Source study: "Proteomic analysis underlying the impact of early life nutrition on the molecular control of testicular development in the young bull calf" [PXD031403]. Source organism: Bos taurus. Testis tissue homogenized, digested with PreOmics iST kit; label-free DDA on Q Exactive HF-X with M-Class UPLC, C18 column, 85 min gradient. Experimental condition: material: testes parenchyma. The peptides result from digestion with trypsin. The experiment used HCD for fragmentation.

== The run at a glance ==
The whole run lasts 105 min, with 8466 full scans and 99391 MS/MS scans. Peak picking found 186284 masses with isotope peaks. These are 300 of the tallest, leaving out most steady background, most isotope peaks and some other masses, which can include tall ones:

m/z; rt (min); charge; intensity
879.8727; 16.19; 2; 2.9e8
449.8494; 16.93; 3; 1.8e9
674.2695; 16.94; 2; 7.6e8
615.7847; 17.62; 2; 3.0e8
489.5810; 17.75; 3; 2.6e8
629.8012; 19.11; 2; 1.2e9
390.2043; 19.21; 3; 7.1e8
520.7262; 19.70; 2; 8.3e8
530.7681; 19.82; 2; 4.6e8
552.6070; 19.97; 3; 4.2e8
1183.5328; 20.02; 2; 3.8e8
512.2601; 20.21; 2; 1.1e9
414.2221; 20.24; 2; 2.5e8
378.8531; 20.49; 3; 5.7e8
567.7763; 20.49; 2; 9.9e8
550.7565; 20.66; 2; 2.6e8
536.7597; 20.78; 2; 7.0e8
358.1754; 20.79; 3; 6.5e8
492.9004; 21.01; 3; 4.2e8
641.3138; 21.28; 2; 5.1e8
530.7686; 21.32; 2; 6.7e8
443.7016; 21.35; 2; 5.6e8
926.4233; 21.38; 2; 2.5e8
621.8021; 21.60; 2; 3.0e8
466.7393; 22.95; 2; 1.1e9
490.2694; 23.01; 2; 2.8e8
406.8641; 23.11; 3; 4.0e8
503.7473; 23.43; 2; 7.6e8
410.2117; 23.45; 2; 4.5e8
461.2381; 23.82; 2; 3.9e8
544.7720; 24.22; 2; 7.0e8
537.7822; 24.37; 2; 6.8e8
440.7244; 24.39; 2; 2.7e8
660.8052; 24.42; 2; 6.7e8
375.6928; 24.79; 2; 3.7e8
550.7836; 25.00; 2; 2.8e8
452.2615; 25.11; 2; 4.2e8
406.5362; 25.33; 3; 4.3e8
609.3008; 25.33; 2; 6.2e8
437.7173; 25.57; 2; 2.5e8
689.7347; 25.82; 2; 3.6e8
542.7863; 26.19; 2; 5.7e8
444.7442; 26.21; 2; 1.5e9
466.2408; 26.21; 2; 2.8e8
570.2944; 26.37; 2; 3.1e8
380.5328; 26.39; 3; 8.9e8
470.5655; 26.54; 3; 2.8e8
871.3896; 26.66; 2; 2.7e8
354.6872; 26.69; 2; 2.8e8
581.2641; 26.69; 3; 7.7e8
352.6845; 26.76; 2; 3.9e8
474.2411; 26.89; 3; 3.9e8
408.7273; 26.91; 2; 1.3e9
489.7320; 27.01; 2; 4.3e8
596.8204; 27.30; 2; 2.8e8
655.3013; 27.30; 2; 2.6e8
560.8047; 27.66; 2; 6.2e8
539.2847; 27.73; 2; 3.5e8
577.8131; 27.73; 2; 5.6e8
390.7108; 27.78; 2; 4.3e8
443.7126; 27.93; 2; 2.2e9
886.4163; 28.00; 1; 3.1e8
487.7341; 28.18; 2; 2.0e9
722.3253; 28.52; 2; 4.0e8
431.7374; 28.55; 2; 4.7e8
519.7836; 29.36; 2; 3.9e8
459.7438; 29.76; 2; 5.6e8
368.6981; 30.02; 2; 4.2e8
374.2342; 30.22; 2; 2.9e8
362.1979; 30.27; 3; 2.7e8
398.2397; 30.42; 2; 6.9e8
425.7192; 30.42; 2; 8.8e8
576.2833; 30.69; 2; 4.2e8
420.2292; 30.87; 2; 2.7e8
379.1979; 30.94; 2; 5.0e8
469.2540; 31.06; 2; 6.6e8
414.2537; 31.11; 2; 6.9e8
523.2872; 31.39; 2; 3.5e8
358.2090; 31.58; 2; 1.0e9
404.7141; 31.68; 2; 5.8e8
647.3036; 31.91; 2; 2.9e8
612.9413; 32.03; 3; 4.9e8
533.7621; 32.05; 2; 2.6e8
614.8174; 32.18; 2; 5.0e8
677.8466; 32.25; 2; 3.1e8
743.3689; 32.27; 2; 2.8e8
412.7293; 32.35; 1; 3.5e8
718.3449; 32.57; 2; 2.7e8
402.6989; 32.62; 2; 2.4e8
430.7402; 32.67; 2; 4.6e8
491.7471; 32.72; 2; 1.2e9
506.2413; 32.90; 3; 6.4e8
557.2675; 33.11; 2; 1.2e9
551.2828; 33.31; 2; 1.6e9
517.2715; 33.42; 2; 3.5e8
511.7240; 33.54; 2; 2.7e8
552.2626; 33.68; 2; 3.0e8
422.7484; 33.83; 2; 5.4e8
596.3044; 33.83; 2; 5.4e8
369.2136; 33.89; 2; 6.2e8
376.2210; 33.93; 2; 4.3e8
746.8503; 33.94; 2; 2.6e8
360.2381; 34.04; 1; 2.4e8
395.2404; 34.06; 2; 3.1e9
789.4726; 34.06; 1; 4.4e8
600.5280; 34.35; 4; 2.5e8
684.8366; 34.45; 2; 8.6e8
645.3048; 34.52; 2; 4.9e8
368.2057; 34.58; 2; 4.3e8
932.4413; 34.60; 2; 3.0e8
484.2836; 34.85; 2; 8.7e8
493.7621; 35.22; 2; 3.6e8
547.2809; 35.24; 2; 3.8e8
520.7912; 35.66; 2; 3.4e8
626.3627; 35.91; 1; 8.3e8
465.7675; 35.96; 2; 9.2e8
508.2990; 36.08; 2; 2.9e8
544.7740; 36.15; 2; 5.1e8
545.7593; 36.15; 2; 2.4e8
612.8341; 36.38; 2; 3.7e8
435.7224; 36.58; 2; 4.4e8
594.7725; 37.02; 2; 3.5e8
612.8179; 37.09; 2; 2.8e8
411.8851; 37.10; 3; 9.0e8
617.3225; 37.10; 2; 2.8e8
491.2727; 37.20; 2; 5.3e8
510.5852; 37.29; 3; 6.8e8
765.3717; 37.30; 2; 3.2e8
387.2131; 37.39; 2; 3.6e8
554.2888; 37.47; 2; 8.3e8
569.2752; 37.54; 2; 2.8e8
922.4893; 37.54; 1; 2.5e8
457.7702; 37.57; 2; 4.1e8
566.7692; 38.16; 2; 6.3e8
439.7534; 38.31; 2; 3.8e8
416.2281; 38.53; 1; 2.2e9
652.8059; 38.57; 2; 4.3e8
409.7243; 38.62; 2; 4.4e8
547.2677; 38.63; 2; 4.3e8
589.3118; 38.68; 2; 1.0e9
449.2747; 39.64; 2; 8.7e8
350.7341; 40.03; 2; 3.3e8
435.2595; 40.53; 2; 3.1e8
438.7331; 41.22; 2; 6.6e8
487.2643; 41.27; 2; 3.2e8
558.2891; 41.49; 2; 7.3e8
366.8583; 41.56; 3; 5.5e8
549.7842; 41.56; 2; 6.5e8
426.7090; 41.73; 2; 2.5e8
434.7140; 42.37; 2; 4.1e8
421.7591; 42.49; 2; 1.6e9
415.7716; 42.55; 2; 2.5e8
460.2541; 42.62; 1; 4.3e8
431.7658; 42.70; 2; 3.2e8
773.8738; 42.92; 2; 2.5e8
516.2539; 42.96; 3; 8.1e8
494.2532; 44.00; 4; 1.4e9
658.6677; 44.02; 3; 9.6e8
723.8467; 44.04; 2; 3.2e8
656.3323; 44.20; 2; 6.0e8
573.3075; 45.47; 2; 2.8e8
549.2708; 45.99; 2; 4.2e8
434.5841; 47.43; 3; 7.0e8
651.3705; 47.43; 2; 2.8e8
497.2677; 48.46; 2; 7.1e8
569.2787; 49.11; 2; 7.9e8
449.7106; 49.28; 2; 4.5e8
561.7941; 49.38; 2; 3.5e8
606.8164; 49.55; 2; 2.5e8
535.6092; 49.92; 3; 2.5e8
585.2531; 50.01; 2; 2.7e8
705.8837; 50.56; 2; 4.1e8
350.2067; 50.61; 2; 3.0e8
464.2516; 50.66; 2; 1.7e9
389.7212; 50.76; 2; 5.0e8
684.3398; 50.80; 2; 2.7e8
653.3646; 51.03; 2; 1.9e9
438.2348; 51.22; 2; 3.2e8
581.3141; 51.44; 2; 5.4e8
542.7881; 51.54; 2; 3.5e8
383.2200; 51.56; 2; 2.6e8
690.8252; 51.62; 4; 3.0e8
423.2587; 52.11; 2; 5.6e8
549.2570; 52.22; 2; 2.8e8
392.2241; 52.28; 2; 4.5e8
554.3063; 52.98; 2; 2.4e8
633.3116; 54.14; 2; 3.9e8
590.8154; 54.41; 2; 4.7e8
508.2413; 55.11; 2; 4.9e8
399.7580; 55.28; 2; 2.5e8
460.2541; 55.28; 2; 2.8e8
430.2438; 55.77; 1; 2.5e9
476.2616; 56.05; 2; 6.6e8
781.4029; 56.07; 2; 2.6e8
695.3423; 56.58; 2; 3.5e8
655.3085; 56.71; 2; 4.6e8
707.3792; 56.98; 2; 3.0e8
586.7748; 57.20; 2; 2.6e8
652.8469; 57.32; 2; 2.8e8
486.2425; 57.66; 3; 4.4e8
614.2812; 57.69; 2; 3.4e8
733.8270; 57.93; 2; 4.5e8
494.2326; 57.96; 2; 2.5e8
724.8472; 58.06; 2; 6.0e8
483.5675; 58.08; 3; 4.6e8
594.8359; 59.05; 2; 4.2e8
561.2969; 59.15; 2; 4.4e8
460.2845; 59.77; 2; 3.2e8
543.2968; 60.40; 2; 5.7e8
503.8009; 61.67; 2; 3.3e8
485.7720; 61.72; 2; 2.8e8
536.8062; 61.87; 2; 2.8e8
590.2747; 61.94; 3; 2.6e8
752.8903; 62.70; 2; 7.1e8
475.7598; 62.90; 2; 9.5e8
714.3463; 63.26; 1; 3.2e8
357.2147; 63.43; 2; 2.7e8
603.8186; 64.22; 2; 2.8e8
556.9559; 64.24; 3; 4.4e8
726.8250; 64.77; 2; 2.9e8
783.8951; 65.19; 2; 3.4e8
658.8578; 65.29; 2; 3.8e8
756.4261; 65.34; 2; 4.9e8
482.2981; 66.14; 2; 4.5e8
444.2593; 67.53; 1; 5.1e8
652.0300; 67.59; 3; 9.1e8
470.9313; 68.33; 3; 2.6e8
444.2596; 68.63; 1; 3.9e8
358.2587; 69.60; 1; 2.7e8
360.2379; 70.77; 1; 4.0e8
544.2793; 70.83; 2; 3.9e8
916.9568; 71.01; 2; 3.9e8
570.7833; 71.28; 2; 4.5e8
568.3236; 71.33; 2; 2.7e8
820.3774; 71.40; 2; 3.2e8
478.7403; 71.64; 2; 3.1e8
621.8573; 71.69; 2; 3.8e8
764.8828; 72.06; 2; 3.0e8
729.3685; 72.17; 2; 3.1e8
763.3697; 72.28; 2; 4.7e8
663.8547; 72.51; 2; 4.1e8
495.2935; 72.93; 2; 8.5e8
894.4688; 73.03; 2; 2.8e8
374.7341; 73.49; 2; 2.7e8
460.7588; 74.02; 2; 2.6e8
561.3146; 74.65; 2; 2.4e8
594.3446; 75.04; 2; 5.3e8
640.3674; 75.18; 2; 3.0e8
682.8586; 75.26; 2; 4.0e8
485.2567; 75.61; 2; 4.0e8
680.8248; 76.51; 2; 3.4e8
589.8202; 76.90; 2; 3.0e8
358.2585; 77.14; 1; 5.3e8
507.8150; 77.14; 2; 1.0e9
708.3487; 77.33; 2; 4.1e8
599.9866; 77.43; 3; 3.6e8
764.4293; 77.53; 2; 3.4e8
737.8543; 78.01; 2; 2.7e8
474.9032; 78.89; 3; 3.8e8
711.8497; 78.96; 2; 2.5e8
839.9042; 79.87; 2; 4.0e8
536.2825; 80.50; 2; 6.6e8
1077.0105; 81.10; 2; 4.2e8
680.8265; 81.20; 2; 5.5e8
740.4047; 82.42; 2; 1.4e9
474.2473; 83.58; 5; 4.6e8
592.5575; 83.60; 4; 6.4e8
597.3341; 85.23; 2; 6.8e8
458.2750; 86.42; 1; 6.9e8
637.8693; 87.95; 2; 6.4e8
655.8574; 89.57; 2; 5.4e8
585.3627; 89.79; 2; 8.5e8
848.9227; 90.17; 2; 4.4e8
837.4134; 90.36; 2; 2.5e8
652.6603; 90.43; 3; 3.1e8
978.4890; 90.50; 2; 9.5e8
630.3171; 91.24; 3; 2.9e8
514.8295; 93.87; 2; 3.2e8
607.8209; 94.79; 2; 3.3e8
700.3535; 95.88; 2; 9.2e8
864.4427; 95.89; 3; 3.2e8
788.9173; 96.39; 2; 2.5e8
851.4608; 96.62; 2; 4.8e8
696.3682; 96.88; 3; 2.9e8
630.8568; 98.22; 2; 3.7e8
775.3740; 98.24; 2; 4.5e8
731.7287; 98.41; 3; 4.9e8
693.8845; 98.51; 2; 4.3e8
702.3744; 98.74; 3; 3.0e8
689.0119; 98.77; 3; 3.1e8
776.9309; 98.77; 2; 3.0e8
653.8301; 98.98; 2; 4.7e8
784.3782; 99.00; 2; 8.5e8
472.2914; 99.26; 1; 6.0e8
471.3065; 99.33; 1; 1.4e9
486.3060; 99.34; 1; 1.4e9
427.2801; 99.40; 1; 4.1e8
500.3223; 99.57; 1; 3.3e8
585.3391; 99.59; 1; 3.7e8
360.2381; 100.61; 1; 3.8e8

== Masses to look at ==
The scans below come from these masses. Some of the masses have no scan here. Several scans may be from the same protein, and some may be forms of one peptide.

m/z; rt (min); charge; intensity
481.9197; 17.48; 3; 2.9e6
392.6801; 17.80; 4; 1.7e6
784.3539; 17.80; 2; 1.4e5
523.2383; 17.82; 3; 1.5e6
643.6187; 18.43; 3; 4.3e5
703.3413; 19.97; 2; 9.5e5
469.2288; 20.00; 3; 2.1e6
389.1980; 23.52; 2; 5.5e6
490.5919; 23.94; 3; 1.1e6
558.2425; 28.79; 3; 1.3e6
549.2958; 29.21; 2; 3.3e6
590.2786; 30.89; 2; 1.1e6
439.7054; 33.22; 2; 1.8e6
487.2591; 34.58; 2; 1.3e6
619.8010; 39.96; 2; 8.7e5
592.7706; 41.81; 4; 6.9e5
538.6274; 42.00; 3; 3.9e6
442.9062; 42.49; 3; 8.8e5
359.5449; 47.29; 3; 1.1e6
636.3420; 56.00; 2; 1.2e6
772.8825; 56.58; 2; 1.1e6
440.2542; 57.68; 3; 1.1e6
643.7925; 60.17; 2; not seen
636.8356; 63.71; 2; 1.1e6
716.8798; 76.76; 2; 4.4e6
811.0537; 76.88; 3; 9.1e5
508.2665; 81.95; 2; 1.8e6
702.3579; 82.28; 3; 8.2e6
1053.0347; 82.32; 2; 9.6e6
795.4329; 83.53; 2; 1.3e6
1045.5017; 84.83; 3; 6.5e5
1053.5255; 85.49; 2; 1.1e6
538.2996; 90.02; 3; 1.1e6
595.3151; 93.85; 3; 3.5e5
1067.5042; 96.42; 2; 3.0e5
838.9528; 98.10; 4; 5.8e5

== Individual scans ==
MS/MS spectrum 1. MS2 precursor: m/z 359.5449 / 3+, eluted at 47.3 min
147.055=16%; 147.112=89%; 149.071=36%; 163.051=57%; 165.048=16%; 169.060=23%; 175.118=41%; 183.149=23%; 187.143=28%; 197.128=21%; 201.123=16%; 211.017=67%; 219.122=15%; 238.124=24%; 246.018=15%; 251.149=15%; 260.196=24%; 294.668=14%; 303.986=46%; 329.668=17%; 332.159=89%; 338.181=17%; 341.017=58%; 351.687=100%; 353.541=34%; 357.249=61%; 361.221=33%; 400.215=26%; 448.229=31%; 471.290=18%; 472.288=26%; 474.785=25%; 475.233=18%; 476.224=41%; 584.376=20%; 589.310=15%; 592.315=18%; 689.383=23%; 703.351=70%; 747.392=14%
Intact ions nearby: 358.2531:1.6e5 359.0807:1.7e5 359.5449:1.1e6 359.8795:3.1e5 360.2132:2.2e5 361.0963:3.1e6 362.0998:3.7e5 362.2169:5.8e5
Best match: QGGLHLNPLK
Probability: 0.99
Annotated peaks:
147.112	y1
260.196	y2
357.249	y3
471.290	y4
584.376	y5
361.221	y6++
474.785	y9++
169.060	b2-NH3
338.181	b4-H2O
476.224	b5-NH3
238.124	b5-H2O++
589.310	b6-NH3
294.668	b6-H2O++
703.351	b7-NH3
351.687	b7-H2O++
400.215	b8-H2O++
353.541	prec-H2O+++
251.149	internal-LH

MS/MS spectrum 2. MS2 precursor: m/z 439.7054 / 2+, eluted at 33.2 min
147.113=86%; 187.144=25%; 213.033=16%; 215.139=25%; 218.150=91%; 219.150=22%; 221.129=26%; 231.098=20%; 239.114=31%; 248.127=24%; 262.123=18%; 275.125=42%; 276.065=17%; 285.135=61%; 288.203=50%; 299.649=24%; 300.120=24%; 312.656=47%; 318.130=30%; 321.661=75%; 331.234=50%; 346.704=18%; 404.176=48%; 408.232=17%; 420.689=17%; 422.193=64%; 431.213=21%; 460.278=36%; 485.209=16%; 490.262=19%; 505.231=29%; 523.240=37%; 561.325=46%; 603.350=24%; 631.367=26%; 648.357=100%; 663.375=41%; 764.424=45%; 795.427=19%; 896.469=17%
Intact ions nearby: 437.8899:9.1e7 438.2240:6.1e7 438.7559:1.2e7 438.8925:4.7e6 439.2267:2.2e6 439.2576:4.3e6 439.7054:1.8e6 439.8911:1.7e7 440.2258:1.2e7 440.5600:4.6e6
Best match: C[Carbamidomethyl]DLSDIR
Probability: 0.90
Annotated peaks:
288.203	y2
490.262	y4
603.350	y5
276.065	b2
Probably co-isolated: FHHTFSTEIAK (3+, m/z 439.89): y1 147.113, y2 218.150, b2 285.135, y3 331.234, b3 422.193, y4 460.278, b4 523.240, y5 561.325, y6 648.357, y7 795.427, y8 896.469

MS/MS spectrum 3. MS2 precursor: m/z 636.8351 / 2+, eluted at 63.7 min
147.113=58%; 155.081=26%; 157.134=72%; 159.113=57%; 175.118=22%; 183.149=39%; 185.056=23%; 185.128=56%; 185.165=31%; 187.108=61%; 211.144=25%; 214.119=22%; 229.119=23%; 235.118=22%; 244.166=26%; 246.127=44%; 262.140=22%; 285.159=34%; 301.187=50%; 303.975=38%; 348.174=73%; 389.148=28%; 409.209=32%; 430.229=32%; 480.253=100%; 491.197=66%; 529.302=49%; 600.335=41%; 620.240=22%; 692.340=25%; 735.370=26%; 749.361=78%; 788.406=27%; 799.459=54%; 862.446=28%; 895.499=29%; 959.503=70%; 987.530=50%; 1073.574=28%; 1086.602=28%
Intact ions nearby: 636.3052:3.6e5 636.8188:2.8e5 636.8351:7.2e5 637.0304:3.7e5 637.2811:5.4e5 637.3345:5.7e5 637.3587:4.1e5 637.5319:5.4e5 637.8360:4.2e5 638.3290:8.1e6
Best match: ALEPLGGLEAM[Oxidation]R
Probability: 0.99
Annotated peaks:
175.118	y1
692.340	y6
749.361	y7
862.446	y8
959.503	y9
480.253	y9++
185.128	b2
895.499	y9-CH4SO
157.134	a2

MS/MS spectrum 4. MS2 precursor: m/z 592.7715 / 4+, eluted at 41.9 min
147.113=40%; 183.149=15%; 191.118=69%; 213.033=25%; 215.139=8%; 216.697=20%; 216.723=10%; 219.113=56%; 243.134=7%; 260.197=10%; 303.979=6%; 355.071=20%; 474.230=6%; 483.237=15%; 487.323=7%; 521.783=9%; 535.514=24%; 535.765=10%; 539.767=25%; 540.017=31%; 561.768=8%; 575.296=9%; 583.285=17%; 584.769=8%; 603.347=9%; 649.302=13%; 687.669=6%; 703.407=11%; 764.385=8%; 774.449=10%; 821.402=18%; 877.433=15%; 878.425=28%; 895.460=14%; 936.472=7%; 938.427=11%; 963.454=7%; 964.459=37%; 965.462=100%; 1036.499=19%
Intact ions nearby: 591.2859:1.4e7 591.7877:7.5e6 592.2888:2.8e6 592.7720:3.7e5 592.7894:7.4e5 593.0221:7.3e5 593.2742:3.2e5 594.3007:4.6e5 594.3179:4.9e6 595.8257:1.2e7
Best match: no peptide assigned

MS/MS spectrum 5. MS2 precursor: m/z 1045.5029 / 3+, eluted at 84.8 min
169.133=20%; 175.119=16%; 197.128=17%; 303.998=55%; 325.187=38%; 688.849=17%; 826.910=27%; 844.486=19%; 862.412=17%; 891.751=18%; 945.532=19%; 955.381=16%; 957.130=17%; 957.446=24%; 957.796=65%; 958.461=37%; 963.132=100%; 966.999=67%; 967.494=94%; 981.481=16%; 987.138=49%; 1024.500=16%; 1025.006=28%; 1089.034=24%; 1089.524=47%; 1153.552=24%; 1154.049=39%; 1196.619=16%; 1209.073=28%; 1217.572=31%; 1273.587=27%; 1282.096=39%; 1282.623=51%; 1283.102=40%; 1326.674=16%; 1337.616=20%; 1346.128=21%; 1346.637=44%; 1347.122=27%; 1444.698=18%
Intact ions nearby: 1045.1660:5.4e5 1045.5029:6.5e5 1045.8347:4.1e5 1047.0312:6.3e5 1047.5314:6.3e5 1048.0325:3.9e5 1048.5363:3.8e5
Best match: SSAPVQEQEEDPLAYYENHTSQIEIVR with an M+2 precursor
Probability: 0.90
Annotated peaks:
175.119	y1
844.486	y7
945.532	y8
1196.619	y10
966.999	y16++
1024.500	y17++
1089.034	y18++
1153.552	y19++
1217.572	y20++
1282.096	y21++
1346.128	y22++
963.132	y24+++
1209.073	y20-NH3++
1273.587	y21-NH3++
1337.616	y22-NH3++
325.187	internal-PVQ
967.494	y16++ isotope
1025.006	y17++ isotope
1154.049	y19++ isotope
1346.637	y22++ isotope

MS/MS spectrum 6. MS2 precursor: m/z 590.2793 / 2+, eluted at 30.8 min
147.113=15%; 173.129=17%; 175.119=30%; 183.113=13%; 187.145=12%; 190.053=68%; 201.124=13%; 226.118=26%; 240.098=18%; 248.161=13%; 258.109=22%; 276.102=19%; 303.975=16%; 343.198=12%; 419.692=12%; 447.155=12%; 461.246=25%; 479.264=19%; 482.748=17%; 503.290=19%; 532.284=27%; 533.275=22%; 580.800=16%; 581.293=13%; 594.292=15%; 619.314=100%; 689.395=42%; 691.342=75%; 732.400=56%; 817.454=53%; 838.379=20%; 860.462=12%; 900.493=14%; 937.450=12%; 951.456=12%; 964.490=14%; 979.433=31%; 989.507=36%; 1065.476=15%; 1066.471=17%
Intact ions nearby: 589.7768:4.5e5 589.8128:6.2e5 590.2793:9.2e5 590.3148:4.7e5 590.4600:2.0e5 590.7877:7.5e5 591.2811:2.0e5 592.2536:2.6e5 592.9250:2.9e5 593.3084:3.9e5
Best match: LSSSDAEDSLR
Probability: 0.90
Annotated peaks:
175.119	y1
619.314	y5
979.433	y9
1066.471	y10
201.124	b2
183.113	b2-H2O
173.129	a2
Probably co-isolated: ATAVM[Oxidation]PDGQFK (2+, m/z 590.79): y1 147.113, b4 343.198, y4 479.264, y5 594.292, y6 691.342, y7 838.379, y8 937.450

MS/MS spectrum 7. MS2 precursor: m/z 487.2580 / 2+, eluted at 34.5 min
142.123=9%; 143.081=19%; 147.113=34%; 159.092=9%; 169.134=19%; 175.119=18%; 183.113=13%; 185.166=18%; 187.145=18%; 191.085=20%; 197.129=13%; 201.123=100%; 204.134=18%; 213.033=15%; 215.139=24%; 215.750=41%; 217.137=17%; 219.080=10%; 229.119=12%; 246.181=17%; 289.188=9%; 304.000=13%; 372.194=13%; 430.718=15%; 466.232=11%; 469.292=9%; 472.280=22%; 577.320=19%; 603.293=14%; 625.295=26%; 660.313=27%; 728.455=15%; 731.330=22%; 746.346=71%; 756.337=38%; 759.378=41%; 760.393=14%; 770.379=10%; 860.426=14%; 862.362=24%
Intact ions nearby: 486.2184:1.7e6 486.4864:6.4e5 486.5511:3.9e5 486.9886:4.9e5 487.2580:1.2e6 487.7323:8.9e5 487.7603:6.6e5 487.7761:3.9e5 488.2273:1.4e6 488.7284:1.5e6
Best match: LTVGHFDGK
Probability: 0.99
Annotated peaks:
147.113	y1
204.134	y2
466.232	y4
603.293	y5
660.313	y6
759.378	y7
860.426	y8
430.718	y8++
215.139	b2
770.379	b7
197.129	b2-H2O
187.145	a2

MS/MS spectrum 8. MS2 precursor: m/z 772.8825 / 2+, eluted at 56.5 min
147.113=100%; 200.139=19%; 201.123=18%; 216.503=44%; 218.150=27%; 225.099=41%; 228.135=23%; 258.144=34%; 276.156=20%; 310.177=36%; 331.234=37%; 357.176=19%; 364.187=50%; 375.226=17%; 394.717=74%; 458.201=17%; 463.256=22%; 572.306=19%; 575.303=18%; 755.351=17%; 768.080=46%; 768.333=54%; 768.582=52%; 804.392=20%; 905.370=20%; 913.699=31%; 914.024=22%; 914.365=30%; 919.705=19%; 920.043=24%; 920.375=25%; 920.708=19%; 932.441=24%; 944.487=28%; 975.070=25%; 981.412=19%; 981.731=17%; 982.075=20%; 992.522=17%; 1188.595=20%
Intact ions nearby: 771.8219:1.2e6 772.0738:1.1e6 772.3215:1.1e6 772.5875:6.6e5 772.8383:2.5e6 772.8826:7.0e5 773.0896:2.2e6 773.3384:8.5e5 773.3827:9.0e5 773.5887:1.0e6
Best match: LQEEIDQRQEEK
Probability: 0.30
Could also be: something else, probability 0.70
Annotated peaks:
147.113	y1
276.156	y2
932.441	y7
258.144	y2-H2O

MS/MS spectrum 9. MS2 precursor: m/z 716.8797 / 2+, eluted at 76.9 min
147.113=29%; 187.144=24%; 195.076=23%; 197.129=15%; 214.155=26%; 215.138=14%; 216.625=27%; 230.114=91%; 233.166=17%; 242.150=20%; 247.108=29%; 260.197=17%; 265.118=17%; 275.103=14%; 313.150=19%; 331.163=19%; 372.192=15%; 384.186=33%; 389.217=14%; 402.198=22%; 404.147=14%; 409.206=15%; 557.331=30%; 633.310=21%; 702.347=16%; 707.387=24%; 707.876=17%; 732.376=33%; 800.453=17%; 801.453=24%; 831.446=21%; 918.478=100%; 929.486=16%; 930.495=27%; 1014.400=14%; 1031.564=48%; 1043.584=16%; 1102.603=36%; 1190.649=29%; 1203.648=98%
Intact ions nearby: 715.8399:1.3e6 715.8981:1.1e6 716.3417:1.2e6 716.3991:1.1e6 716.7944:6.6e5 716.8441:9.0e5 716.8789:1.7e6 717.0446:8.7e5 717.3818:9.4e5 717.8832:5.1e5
Best match: TQTAISVVEEDLK
Probability: 0.99
Annotated peaks:
147.113	y1
260.197	y2
633.310	y5
732.376	y6
831.446	y7
918.478	y8
1031.564	y9
1102.603	y10
1203.648	y11
230.114	b2
331.163	b3
402.198	b4
800.453	b8
929.486	b9
313.150	b3-H2O
384.186	b4-H2O
707.876	prec-H2O++

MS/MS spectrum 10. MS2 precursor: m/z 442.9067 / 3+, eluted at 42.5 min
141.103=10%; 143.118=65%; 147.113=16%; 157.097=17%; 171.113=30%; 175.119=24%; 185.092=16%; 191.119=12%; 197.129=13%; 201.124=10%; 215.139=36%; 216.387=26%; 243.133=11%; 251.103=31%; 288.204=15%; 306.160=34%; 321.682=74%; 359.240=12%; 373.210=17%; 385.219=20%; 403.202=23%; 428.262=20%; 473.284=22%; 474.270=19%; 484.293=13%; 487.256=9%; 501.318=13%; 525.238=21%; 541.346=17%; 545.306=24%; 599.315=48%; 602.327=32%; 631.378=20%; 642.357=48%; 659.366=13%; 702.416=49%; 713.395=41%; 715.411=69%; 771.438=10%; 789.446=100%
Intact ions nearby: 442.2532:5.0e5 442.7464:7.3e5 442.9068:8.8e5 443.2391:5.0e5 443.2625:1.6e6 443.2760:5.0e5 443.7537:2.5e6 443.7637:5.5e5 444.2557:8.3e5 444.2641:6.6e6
Best match: RLDVDLQNPEK
Probability: 0.80
Could also be: something else, probability 0.20
Annotated peaks:
147.113	y1
373.210	y3
487.256	y4
385.219	b3
484.293	b4
599.315	b5

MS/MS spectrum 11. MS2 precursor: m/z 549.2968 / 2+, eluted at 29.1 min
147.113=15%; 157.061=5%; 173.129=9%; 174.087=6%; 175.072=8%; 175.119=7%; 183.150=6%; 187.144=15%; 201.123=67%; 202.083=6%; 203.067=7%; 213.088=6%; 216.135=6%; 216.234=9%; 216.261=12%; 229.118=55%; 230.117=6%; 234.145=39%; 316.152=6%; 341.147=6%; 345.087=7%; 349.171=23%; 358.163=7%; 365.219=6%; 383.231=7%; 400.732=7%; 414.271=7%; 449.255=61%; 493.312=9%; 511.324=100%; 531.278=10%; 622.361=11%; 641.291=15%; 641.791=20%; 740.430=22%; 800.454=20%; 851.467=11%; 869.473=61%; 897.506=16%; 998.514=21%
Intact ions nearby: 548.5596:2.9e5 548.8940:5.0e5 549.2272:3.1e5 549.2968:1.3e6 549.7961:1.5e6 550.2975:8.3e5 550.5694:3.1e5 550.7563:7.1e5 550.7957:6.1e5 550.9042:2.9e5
Best match: VEETQPPGIK
Probability: 0.99
Annotated peaks:
147.113	y1
414.271	y4
511.324	y5
740.430	y7
869.473	y8
998.514	y9
229.118	b2
358.163	b3
622.361	y6-NH3
851.467	y8-H2O
201.123	a2
365.219	internal-PPGI

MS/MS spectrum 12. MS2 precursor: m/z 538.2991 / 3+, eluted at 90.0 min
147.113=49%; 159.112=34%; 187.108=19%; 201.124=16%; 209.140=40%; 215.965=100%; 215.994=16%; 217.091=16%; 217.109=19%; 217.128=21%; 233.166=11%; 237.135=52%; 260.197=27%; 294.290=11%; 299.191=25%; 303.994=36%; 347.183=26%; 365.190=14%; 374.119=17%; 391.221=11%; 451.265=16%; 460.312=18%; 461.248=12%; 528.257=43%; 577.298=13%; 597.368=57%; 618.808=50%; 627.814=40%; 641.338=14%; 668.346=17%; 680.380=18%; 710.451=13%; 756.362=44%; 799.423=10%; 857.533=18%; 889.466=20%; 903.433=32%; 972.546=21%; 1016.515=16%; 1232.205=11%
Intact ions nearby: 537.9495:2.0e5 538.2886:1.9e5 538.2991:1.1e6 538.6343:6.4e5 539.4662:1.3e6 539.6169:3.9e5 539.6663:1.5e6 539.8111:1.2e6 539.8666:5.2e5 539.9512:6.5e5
Best match: HVQYLDFLHTVIK
Probability: 0.99
Annotated peaks:
147.113	y1
260.197	y2
460.312	y4
597.368	y5
299.191	y5++
710.451	y6
857.533	y7
972.546	y8
237.135	b2
365.190	b3
528.257	b4
641.338	b5
756.362	b6
903.433	b7
1016.515	b8
577.298	b9++
627.814	b10++
680.380	y11-NH3++
347.183	b3-H2O
618.808	b10-H2O++
668.346	b11-H2O++
209.140	a2
201.124	internal-TV
451.265	internal-LHTV

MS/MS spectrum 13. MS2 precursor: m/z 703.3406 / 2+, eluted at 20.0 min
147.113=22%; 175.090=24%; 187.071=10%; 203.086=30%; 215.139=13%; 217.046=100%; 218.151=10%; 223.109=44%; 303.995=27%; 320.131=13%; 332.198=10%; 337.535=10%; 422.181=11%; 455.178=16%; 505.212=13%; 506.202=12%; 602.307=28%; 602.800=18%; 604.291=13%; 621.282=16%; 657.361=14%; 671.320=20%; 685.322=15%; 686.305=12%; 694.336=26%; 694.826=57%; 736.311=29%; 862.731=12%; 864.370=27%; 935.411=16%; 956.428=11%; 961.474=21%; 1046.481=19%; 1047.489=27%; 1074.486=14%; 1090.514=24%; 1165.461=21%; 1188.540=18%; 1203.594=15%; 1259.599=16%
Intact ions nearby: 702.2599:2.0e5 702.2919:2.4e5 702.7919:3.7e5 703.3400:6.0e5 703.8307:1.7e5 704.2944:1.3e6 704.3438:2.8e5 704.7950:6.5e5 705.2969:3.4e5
Best match: AMLESEREQNAK
Probability: 0.99
Annotated peaks:
147.113	y1
218.151	y2
332.198	y3
961.474	y8
1090.514	y9
1203.594	y10
602.307	y10++
203.086	b2
1074.486	b9
1188.540	b10
621.282	b11-H2O++
175.090	a2
694.336	prec-H2O++
694.826	prec-NH3++
Probably co-isolated: ELDDAQDAQC[Carbamidomethyl]SR (2+, m/z 704.29): y3 422.181, y6 736.311, y7 864.370, y10 1165.461

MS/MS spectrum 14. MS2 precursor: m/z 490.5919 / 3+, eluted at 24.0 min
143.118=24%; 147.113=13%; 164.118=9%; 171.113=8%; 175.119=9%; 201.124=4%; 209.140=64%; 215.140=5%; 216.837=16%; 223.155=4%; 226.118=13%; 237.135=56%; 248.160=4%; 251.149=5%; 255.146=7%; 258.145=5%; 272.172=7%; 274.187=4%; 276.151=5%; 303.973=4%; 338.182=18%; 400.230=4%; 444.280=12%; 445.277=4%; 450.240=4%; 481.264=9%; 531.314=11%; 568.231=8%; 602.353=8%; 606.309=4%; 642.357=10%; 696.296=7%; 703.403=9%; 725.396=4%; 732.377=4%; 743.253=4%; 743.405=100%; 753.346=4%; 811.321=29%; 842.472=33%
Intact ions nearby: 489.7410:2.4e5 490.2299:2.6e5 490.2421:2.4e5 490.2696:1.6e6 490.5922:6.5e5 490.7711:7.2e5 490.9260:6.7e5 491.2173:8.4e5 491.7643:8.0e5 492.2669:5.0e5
Best match: LQHASTETASPSIK
Probability: 0.90
Annotated peaks:
147.113	y1
444.280	y4
531.314	y5
602.353	y6
703.403	y7
450.240	b4
606.309	y12-NH3++
Probably co-isolated: HVTLEQPR (2+, m/z 490.27): y1 175.119, b2 237.135, y2 272.172, b3 338.182, y3 400.230, y5 642.357, y6 743.405, y7 842.472

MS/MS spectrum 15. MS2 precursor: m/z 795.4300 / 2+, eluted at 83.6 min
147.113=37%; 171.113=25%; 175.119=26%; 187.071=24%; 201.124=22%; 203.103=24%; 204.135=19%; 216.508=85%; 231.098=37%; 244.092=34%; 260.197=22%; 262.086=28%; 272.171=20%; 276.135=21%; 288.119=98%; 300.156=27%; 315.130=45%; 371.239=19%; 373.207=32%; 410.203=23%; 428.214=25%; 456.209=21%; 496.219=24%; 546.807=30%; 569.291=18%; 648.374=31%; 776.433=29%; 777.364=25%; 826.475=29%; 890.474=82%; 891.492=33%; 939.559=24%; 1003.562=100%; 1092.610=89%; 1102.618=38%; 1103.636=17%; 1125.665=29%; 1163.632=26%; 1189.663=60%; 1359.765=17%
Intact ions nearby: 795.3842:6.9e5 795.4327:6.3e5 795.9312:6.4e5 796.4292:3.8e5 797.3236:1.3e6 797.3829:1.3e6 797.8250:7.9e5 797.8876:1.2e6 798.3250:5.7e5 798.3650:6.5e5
Best match: TEGLSVLNQAM[Oxidation]AVIK
Probability: 0.99
Annotated peaks:
147.113	y1
260.197	y2
648.374	y6
776.433	y7
890.474	y8
1003.562	y9
1102.618	y10
1189.663	y11
1359.765	y13
231.098	b2
288.119	b3
826.475	y8-CH4SO
939.559	y9-CH4SO
1125.665	y11-CH4SO
569.291	b6-H2O
203.103	a2
171.113	internal-GL
187.071	internal-EG
201.124	internal-LS
300.156	internal-EGL

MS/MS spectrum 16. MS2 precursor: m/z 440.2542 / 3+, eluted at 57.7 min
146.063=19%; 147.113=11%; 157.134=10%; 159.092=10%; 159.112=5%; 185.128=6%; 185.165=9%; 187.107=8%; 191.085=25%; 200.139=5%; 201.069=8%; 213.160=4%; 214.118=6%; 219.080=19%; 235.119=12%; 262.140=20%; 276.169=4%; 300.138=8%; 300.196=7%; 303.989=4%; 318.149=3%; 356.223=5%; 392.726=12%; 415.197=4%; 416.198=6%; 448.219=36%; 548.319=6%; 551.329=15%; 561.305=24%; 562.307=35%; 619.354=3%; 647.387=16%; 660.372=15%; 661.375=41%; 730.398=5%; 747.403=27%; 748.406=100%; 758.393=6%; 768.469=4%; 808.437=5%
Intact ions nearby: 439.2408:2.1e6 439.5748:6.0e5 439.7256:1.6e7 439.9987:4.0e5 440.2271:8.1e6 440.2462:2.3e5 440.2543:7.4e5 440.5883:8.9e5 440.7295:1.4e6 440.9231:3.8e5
Best match: ALVNLAADPGLHK
Probability: 0.50
Could also be: something else, probability 0.50
Annotated peaks:
147.113	y1
551.329	y5
276.169	y5++
808.437	y8
185.128	b2
157.134	a2

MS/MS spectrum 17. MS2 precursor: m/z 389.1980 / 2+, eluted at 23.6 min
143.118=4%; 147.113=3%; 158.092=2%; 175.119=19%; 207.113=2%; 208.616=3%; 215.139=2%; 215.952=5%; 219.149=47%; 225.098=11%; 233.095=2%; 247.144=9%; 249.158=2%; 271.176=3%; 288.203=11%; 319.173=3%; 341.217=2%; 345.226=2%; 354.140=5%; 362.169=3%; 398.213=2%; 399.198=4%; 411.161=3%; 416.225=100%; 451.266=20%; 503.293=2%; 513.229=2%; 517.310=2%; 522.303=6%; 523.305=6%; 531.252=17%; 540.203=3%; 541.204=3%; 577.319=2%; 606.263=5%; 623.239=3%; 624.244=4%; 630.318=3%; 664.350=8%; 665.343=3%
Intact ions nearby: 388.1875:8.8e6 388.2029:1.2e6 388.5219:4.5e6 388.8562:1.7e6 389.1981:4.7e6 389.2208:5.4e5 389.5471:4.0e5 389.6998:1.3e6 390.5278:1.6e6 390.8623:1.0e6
Best match: FVDPGSR
Probability: 0.99
Annotated peaks:
175.119	y1
319.173	y3
416.225	y4
208.616	y4++
531.252	y5
630.318	y6
247.144	b2
362.169	b3
158.092	y1-NH3
398.213	y4-H2O
399.198	y4-NH3
219.149	a2

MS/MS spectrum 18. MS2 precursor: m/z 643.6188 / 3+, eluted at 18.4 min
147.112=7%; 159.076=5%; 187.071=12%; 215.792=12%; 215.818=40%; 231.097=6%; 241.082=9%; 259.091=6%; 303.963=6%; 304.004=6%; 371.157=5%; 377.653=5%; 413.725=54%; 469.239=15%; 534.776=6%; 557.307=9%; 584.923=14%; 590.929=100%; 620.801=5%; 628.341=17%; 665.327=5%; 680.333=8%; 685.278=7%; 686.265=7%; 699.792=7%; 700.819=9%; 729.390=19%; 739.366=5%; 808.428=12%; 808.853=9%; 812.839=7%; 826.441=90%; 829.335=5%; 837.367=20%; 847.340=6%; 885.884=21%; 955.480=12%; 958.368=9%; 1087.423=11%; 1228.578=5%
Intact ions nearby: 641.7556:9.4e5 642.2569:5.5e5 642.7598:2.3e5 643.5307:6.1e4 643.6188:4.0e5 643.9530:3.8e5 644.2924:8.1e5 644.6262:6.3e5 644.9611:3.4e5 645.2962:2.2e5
Best match: ASPGSEC[Carbamidomethyl]GDEAQRPNPEK
Probability: 0.90
Annotated peaks:
147.112	y1
534.776	y9++
620.801	y11++
700.819	y12++
808.853	y14++
837.367	y15++
885.884	y16++
590.929	y16+++
159.076	b2
469.239	y4-H2O

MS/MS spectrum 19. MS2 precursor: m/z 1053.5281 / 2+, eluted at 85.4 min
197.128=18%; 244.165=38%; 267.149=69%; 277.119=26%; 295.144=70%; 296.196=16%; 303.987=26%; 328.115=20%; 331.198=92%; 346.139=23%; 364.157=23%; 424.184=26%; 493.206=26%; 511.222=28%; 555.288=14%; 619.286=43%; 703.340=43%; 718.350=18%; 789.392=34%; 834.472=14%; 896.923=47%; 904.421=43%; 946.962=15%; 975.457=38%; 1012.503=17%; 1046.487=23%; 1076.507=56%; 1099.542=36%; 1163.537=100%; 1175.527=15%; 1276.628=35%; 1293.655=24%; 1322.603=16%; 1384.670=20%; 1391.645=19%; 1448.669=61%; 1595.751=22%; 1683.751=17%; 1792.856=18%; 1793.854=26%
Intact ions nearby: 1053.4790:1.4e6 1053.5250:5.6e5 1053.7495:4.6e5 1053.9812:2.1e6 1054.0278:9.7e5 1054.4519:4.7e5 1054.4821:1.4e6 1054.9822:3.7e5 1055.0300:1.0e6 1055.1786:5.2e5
Best match: LTVPDDTAAN[Deamidated]C[Carbamidomethyl]IYLNIPSK
Probability: 0.55
Could also be: something else, probability 0.45
Annotated peaks:
331.198	y3
834.472	y7
1293.655	y11
1792.856	y16
896.923	y16++
1276.628	y11-NH3
197.128	b2-H2O
296.196	b3-H2O
328.115	internal-PDD
1793.854	y16 isotope

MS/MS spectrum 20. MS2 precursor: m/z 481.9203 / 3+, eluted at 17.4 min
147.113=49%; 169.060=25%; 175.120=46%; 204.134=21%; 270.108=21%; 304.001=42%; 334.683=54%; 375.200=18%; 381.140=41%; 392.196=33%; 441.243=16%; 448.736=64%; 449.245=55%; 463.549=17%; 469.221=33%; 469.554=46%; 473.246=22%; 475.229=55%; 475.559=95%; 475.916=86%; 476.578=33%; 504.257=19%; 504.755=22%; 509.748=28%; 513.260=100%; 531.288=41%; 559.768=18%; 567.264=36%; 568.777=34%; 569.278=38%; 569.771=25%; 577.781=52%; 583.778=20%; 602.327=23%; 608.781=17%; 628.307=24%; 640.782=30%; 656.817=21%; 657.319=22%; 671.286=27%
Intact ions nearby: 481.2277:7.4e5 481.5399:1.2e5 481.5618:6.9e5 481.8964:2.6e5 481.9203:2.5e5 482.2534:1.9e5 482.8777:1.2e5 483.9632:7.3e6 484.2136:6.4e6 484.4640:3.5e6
Best match: unknown

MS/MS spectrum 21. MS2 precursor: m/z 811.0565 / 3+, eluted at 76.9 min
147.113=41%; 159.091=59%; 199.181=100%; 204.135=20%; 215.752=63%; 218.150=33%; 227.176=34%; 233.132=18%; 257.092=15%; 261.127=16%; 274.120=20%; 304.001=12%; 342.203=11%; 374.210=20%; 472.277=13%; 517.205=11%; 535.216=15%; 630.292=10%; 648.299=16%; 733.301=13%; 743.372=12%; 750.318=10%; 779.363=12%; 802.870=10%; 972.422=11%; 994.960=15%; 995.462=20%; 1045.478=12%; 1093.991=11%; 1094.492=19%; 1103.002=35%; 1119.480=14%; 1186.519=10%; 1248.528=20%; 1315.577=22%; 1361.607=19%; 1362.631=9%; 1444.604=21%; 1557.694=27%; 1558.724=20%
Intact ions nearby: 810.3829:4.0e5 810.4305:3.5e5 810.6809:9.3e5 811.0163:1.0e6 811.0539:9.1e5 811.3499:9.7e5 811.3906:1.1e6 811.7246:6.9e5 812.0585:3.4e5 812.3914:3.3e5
Best match: IIDTGGGFILEEEEEEEHTVGK
Probability: 0.90
Annotated peaks:
147.113	y1
204.135	y2
1186.519	y10
1315.577	y11
1444.604	y12
1557.694	y13
779.363	y13++
994.960	y18++
1045.478	y19++
1103.002	y20++
227.176	b2
342.203	b3
1093.991	y20-H2O++
1094.492	y20-NH3++
743.372	b8-H2O
199.181	a2
995.462	y18++ isotope

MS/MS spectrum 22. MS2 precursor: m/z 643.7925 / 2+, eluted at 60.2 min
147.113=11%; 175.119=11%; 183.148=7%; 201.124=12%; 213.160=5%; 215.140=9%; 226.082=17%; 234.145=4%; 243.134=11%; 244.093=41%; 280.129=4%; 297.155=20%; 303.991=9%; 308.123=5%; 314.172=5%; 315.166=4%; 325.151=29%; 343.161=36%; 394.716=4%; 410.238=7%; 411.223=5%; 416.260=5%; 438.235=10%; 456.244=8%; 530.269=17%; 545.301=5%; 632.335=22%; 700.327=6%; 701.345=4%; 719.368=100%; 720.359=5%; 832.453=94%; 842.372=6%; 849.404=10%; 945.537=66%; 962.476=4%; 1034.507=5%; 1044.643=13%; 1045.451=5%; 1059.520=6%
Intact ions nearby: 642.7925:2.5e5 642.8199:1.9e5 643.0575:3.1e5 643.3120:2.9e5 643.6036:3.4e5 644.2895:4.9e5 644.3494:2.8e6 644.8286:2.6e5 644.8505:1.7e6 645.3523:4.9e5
Best match: LEAMFQDMSSK
Probability: 0.90
Annotated peaks:
147.113	y1
234.145	y2
842.372	y7
243.134	b2
314.172	b3
215.140	a2

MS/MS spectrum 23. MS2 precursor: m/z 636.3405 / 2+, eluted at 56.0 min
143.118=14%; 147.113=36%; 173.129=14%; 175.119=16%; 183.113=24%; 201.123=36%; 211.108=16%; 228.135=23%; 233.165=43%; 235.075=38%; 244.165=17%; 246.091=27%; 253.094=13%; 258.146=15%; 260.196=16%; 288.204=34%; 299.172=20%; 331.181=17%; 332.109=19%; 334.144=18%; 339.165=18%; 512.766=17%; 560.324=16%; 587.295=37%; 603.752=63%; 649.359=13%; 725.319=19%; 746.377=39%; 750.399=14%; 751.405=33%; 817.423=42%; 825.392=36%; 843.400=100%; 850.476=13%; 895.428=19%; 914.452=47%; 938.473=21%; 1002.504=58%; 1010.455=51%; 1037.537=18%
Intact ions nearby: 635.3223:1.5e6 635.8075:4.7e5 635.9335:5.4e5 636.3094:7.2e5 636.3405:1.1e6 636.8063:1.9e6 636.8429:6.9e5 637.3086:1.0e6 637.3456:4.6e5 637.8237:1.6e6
Best match: VGIGQAGEWVQK
Probability: 0.90
Annotated peaks:
147.113	y1
560.324	y4
817.423	y7
1002.504	y9
258.146	y2-NH3

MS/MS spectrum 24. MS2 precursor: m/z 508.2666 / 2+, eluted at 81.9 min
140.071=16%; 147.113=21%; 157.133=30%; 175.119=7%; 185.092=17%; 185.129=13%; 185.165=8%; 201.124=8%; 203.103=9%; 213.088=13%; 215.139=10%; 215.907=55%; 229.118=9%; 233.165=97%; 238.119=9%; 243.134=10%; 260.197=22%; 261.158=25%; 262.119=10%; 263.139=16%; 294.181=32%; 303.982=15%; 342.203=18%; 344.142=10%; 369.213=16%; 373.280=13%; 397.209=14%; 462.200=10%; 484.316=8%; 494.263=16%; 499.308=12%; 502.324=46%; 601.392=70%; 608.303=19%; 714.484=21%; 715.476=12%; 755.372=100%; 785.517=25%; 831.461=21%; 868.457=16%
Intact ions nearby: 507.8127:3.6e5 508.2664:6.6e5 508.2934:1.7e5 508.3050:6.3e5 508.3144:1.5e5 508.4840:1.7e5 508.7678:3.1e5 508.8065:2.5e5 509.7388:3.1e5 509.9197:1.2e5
Best match: FLFNAEFK
Probability: 0.99
Annotated peaks:
147.113	y1
294.181	y2
494.263	y4
608.303	y5
755.372	y6
868.457	y7
261.158	b2
233.165	a2
462.200	internal-FNAE
Probably co-isolated: QTALVELLK (2+, m/z 507.81): y2 260.197, y3 373.280, y4 502.324, y5 601.392, y7 785.517

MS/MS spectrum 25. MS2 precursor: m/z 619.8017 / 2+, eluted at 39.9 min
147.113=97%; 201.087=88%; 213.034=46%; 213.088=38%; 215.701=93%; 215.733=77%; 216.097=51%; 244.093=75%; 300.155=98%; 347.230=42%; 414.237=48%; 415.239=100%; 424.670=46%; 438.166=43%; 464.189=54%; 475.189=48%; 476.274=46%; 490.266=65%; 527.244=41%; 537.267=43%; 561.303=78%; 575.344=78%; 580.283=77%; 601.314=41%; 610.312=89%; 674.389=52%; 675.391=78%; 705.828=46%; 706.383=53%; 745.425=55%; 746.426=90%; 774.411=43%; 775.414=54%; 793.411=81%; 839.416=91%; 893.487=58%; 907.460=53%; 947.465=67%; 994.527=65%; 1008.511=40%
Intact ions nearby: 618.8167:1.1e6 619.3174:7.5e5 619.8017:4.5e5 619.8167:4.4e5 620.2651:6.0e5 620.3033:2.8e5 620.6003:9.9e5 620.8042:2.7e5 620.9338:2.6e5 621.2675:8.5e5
Best match: ETTNSMVESIK
Probability: 0.99
Annotated peaks:
147.113	y1
347.230	y3
476.274	y4
575.344	y5
706.383	y6
793.411	y7
907.460	y8
1008.511	y9
213.088	b2-H2O
Probably co-isolated: QDTFALASQQK (2+, m/z 618.82): b2 244.093, y4 490.266, y5 561.303, y6 674.389, y7 745.425

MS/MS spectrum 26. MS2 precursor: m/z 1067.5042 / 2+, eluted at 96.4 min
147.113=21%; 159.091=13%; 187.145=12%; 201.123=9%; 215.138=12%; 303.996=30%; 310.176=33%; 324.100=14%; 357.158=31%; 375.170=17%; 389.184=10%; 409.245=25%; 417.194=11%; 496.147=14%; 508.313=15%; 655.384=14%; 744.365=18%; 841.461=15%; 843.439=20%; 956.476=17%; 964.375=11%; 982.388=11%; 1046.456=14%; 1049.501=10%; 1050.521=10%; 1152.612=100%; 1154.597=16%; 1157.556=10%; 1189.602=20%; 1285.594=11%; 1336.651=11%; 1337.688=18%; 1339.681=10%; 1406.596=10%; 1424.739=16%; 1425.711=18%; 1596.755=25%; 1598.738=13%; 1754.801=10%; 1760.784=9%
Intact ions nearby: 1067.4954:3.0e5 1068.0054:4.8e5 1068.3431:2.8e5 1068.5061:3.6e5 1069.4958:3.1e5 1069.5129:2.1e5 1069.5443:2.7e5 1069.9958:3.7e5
Best match: LTC[Carbamidomethyl]YGDSGQPVDWFVVYK
Probability: 0.99
Annotated peaks:
147.113	y1
310.176	y2
409.245	y3
508.313	y4
655.384	y5
841.461	y6
956.476	y7
1152.612	y9
1337.688	y11
1424.739	y12
1596.755	y14
215.138	b2
375.170	b3
982.388	b9
357.158	b3-H2O
964.375	b9-H2O
187.145	a2
324.100	internal-C[Carbamidomethyl]Y
496.147	internal-C[Carbamidomethyl]YGD
159.091	imm(W)

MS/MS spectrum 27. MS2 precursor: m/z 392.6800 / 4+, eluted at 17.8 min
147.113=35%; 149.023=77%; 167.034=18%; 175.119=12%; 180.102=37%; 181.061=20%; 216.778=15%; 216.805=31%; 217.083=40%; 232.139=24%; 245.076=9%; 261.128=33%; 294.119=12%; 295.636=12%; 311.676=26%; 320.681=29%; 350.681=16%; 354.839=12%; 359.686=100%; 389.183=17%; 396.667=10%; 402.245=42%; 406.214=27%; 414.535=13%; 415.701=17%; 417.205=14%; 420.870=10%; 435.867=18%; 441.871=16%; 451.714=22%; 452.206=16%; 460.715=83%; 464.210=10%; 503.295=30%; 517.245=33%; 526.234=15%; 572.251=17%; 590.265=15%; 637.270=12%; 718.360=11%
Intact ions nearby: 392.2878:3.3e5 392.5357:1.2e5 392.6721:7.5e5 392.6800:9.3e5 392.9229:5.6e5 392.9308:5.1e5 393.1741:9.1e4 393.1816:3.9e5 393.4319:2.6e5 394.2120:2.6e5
Best match: IM[Oxidation]QQMSDHRYDK
Probability: 0.99
Annotated peaks:
147.113	y1
718.360	y5
359.686	y5++
460.715	y7++
526.234	y8++
590.265	y9++
295.636	y9++++
261.128	b2
389.183	b3
517.245	b4
572.251	b9++
350.681	y5-H2O++
451.714	y7-H2O++
452.206	y7-NH3++

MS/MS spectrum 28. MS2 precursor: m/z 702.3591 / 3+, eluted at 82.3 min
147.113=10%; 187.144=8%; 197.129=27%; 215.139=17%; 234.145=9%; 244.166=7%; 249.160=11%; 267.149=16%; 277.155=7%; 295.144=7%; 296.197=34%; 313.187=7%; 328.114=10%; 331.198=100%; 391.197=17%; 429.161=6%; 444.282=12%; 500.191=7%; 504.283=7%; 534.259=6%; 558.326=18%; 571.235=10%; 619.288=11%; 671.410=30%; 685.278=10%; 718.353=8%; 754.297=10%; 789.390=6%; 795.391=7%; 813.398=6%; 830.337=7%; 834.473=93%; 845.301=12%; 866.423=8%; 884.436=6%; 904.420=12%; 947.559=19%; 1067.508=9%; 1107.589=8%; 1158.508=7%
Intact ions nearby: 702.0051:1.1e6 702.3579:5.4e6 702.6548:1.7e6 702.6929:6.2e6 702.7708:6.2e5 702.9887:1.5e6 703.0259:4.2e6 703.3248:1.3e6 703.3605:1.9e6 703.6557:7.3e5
Best match: LTVPDDTAANC[Carbamidomethyl]IYLNIPSK
Probability: 0.99
Annotated peaks:
147.113	y1
234.145	y2
331.198	y3
444.282	y4
558.326	y5
671.410	y6
834.473	y7
947.559	y8
1107.589	y9
215.139	b2
813.398	b8
884.436	b9
1158.508	b11
313.187	y3-H2O
197.129	b2-H2O
296.197	b3-H2O
795.391	b8-H2O
866.423	b9-H2O
187.144	a2
249.160	internal-IY-CO
277.155	internal-IY
328.114	internal-PDD
391.197	internal-YLN
429.161	internal-PDDT
504.283	internal-IYLN
571.235	internal-PDDTAA

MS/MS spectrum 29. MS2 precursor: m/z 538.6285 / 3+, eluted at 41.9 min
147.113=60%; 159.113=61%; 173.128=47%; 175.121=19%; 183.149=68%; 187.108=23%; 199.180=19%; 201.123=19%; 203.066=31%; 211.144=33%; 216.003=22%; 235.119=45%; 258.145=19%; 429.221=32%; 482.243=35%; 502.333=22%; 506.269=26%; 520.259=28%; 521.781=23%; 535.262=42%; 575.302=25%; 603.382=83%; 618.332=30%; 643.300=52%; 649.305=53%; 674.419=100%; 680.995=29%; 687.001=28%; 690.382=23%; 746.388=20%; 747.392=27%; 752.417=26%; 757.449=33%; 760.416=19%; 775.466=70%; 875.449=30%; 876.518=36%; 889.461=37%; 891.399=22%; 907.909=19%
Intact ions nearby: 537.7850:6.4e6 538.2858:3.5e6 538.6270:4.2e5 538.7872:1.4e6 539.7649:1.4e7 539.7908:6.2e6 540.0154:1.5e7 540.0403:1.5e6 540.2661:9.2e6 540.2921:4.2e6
Best match: PHVLSGEHPSAELIK
Probability: 0.35
Could also be: something else, probability 0.65
Annotated peaks:
147.113	y1
502.333	y4
757.449	y7
690.382	y13++
235.119	b2
429.221	b8++
575.302	y11-H2O++

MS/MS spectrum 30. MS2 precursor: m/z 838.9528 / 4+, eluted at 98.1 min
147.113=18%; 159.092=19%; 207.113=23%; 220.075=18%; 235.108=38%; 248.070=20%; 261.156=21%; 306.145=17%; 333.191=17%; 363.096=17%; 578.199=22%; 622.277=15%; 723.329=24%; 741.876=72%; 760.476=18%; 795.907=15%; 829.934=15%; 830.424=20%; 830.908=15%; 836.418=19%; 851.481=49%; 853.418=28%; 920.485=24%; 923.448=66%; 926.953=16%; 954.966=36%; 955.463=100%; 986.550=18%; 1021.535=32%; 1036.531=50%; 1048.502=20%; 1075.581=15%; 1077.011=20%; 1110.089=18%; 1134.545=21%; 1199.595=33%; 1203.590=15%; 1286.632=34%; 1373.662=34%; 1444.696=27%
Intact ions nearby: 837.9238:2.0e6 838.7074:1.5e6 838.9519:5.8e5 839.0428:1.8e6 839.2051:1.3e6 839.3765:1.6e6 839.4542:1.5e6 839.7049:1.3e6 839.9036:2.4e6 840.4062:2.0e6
Best match: LKDHMLIPVSNSELEKVDGLLTC[Carbamidomethyl]SSVLINK
Probability: 0.60
Could also be: something else, probability 0.40
Annotated peaks:
147.113	y1
261.156	y2
920.485	y8
1021.535	y9
851.481	b7
1110.089	b20++
Probably co-isolated: YAASSYLSLTSSDWK (2+, m/z 839.90): b2 235.108, b3 306.145, y2 333.191, y6 723.329, y7 836.418, y8 923.448, y9 1036.531, y10 1199.595, y11 1286.632, y12 1373.662, y13 1444.696

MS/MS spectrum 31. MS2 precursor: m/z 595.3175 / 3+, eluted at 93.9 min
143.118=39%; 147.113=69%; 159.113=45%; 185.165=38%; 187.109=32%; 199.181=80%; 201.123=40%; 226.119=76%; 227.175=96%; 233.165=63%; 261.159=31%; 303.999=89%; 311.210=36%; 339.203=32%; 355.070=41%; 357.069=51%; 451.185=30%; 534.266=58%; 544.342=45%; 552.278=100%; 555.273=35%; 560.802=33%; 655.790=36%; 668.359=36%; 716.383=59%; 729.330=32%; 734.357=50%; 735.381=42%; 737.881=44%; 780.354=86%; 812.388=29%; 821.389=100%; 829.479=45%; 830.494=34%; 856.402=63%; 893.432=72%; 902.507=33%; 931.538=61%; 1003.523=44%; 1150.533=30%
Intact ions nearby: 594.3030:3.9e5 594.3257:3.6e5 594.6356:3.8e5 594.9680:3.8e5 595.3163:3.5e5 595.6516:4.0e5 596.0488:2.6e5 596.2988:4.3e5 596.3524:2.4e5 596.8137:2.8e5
Best match: YHPPFDVVIDGLNVAK
Probability: 0.90
Annotated peaks:
147.113	y1
159.113	y3++
544.342	y5
716.383	y7
829.479	y8
856.402	b7
734.357	b13++
201.123	y2-NH3

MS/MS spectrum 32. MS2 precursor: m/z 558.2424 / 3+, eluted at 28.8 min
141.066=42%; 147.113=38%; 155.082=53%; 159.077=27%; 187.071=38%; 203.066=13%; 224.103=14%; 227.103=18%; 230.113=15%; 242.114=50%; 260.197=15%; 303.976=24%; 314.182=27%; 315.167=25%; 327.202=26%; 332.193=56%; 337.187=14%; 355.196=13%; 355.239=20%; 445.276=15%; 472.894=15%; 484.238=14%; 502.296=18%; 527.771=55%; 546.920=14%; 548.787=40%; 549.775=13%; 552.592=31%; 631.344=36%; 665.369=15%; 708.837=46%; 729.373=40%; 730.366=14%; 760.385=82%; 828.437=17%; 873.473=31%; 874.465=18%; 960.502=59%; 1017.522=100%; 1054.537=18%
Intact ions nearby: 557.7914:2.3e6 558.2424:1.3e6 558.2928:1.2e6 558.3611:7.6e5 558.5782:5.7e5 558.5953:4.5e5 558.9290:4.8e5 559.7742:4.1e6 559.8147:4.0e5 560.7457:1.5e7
Best match: ADSDDDPEVGAGLHM[Oxidation]K
Probability: 0.90
Annotated peaks:
147.113	y1
729.373	y7
828.437	y8
1054.537	y10
527.771	y10++
187.071	b2
665.369	y7-CH4SO
159.077	a2

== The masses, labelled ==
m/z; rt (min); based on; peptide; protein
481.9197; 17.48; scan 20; unassigned; -
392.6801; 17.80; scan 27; IM[Oxidation]QQMSDHRYDK; DDAH1
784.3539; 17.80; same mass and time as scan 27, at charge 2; IM[Oxidation]QQMSDHRYDK; DDAH1
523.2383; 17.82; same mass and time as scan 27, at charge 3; IM[Oxidation]QQMSDHRYDK; DDAH1
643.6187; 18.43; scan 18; ASPGSEC[Carbamidomethyl]GDEAQRPNPEK; THEX1
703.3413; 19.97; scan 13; AMLESEREQNAK; MIA3
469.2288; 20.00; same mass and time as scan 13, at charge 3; AMLESEREQNAK; MIA3
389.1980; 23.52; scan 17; FVDPGSR; MIA3
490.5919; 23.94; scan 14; LQHASTETASPSIK; NAV1
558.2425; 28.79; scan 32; ADSDDDPEVGAGLHM[Oxidation]K; MIA3
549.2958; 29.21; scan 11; VEETQPPGIK; MIA3
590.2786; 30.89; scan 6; LSSSDAEDSLR; PGAP1
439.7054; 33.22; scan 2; C[Carbamidomethyl]DLSDIR; RAB31
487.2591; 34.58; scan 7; LTVGHFDGK; NMRAL1
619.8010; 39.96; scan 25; ETTNSMVESIK; OSBPL9
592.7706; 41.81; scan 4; unassigned; -
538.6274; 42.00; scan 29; PHVLSGEHPSAELIK (only a guess); MIA3, if the peptide is right
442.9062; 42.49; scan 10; RLDVDLQNPEK (uncertain); MIA3, if the peptide is right
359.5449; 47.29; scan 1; QGGLHLNPLK; Uncharacterized protein C3orf26 homolog (Q2T9Y1)
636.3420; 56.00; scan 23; VGIGQAGEWVQK; MPG
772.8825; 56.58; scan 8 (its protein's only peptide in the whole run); LQEEIDQRQEEK (only a guess); PLEKHA4, if the peptide is right (rests on one peptide)
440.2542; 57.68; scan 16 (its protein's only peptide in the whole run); ALVNLAADPGLHK (uncertain); HGH1, if the peptide is right (rests on one peptide)
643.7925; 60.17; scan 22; LEAMFQDMSSK; MIA3
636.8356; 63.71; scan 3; ALEPLGGLEAM[Oxidation]R; MPG
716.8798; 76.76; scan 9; TQTAISVVEEDLK; MIA3
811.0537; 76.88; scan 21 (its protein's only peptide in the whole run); IIDTGGGFILEEEEEEEHTVGK; XPA (rests on one peptide)
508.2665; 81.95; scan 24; FLFNAEFK; CUL4A
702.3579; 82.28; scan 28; LTVPDDTAANC[Carbamidomethyl]IYLNIPSK; DDAH1
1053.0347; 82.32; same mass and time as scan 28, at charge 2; LTVPDDTAANC[Carbamidomethyl]IYLNIPSK; DDAH1
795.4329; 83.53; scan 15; TEGLSVLNQAM[Oxidation]AVIK; EIF2S1
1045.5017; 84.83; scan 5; SSAPVQEQEEDPLAYYENHTSQIEIVR with an M+2 precursor; ITPR3
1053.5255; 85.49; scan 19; LTVPDDTAAN[Deamidated]C[Carbamidomethyl]IYLNIPSK (uncertain); DDAH1, if the peptide is right
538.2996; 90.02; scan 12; HVQYLDFLHTVIK; ITPR3
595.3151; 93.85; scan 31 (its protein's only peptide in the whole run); YHPPFDVVIDGLNVAK; PRORP (rests on one peptide)
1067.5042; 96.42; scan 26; LTC[Carbamidomethyl]YGDSGQPVDWFVVYK; DNASE2
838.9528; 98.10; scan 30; LKDHMLIPVSNSELEKVDGLLTC[Carbamidomethyl]SSVLINK (uncertain); DDAH1, if the peptide is right

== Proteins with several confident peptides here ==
- Scans 3 and 23: 2 peptides of DNA-3-methyladenine glycosylase II (MPG, F1MKN2). These scans cover residues 160-171 and 239-250 of its 285 residues.
- Scans 5 and 12: 2 peptides of Inositol 1,4,5-trisphosphate-gated calcium channel ITPR3 (ITPR3, Q8WN95). These scans cover residues 1289-1301 and 2095-2121 of its 2664 residues.
- Scans 9, 11, 13, 17, 22 and 32: 6 peptides of Transport and Golgi organization protein 1 homolog (MIA3, Q0VC16). These scans cover residues 364-373, 446-461, 883-889, 945-955, 1285-1296 and 1457-1469 of its 1905 residues. Scans 10 and 29 may belong here too.
- Scans 27 and 28: 2 peptides of N(G),N(G)-dimethylarginine dimethylaminohydrolase 1 (DDAH1, P56965). These scans cover residues 200-230 of its 285 residues. Scans 19 and 30 may belong here too.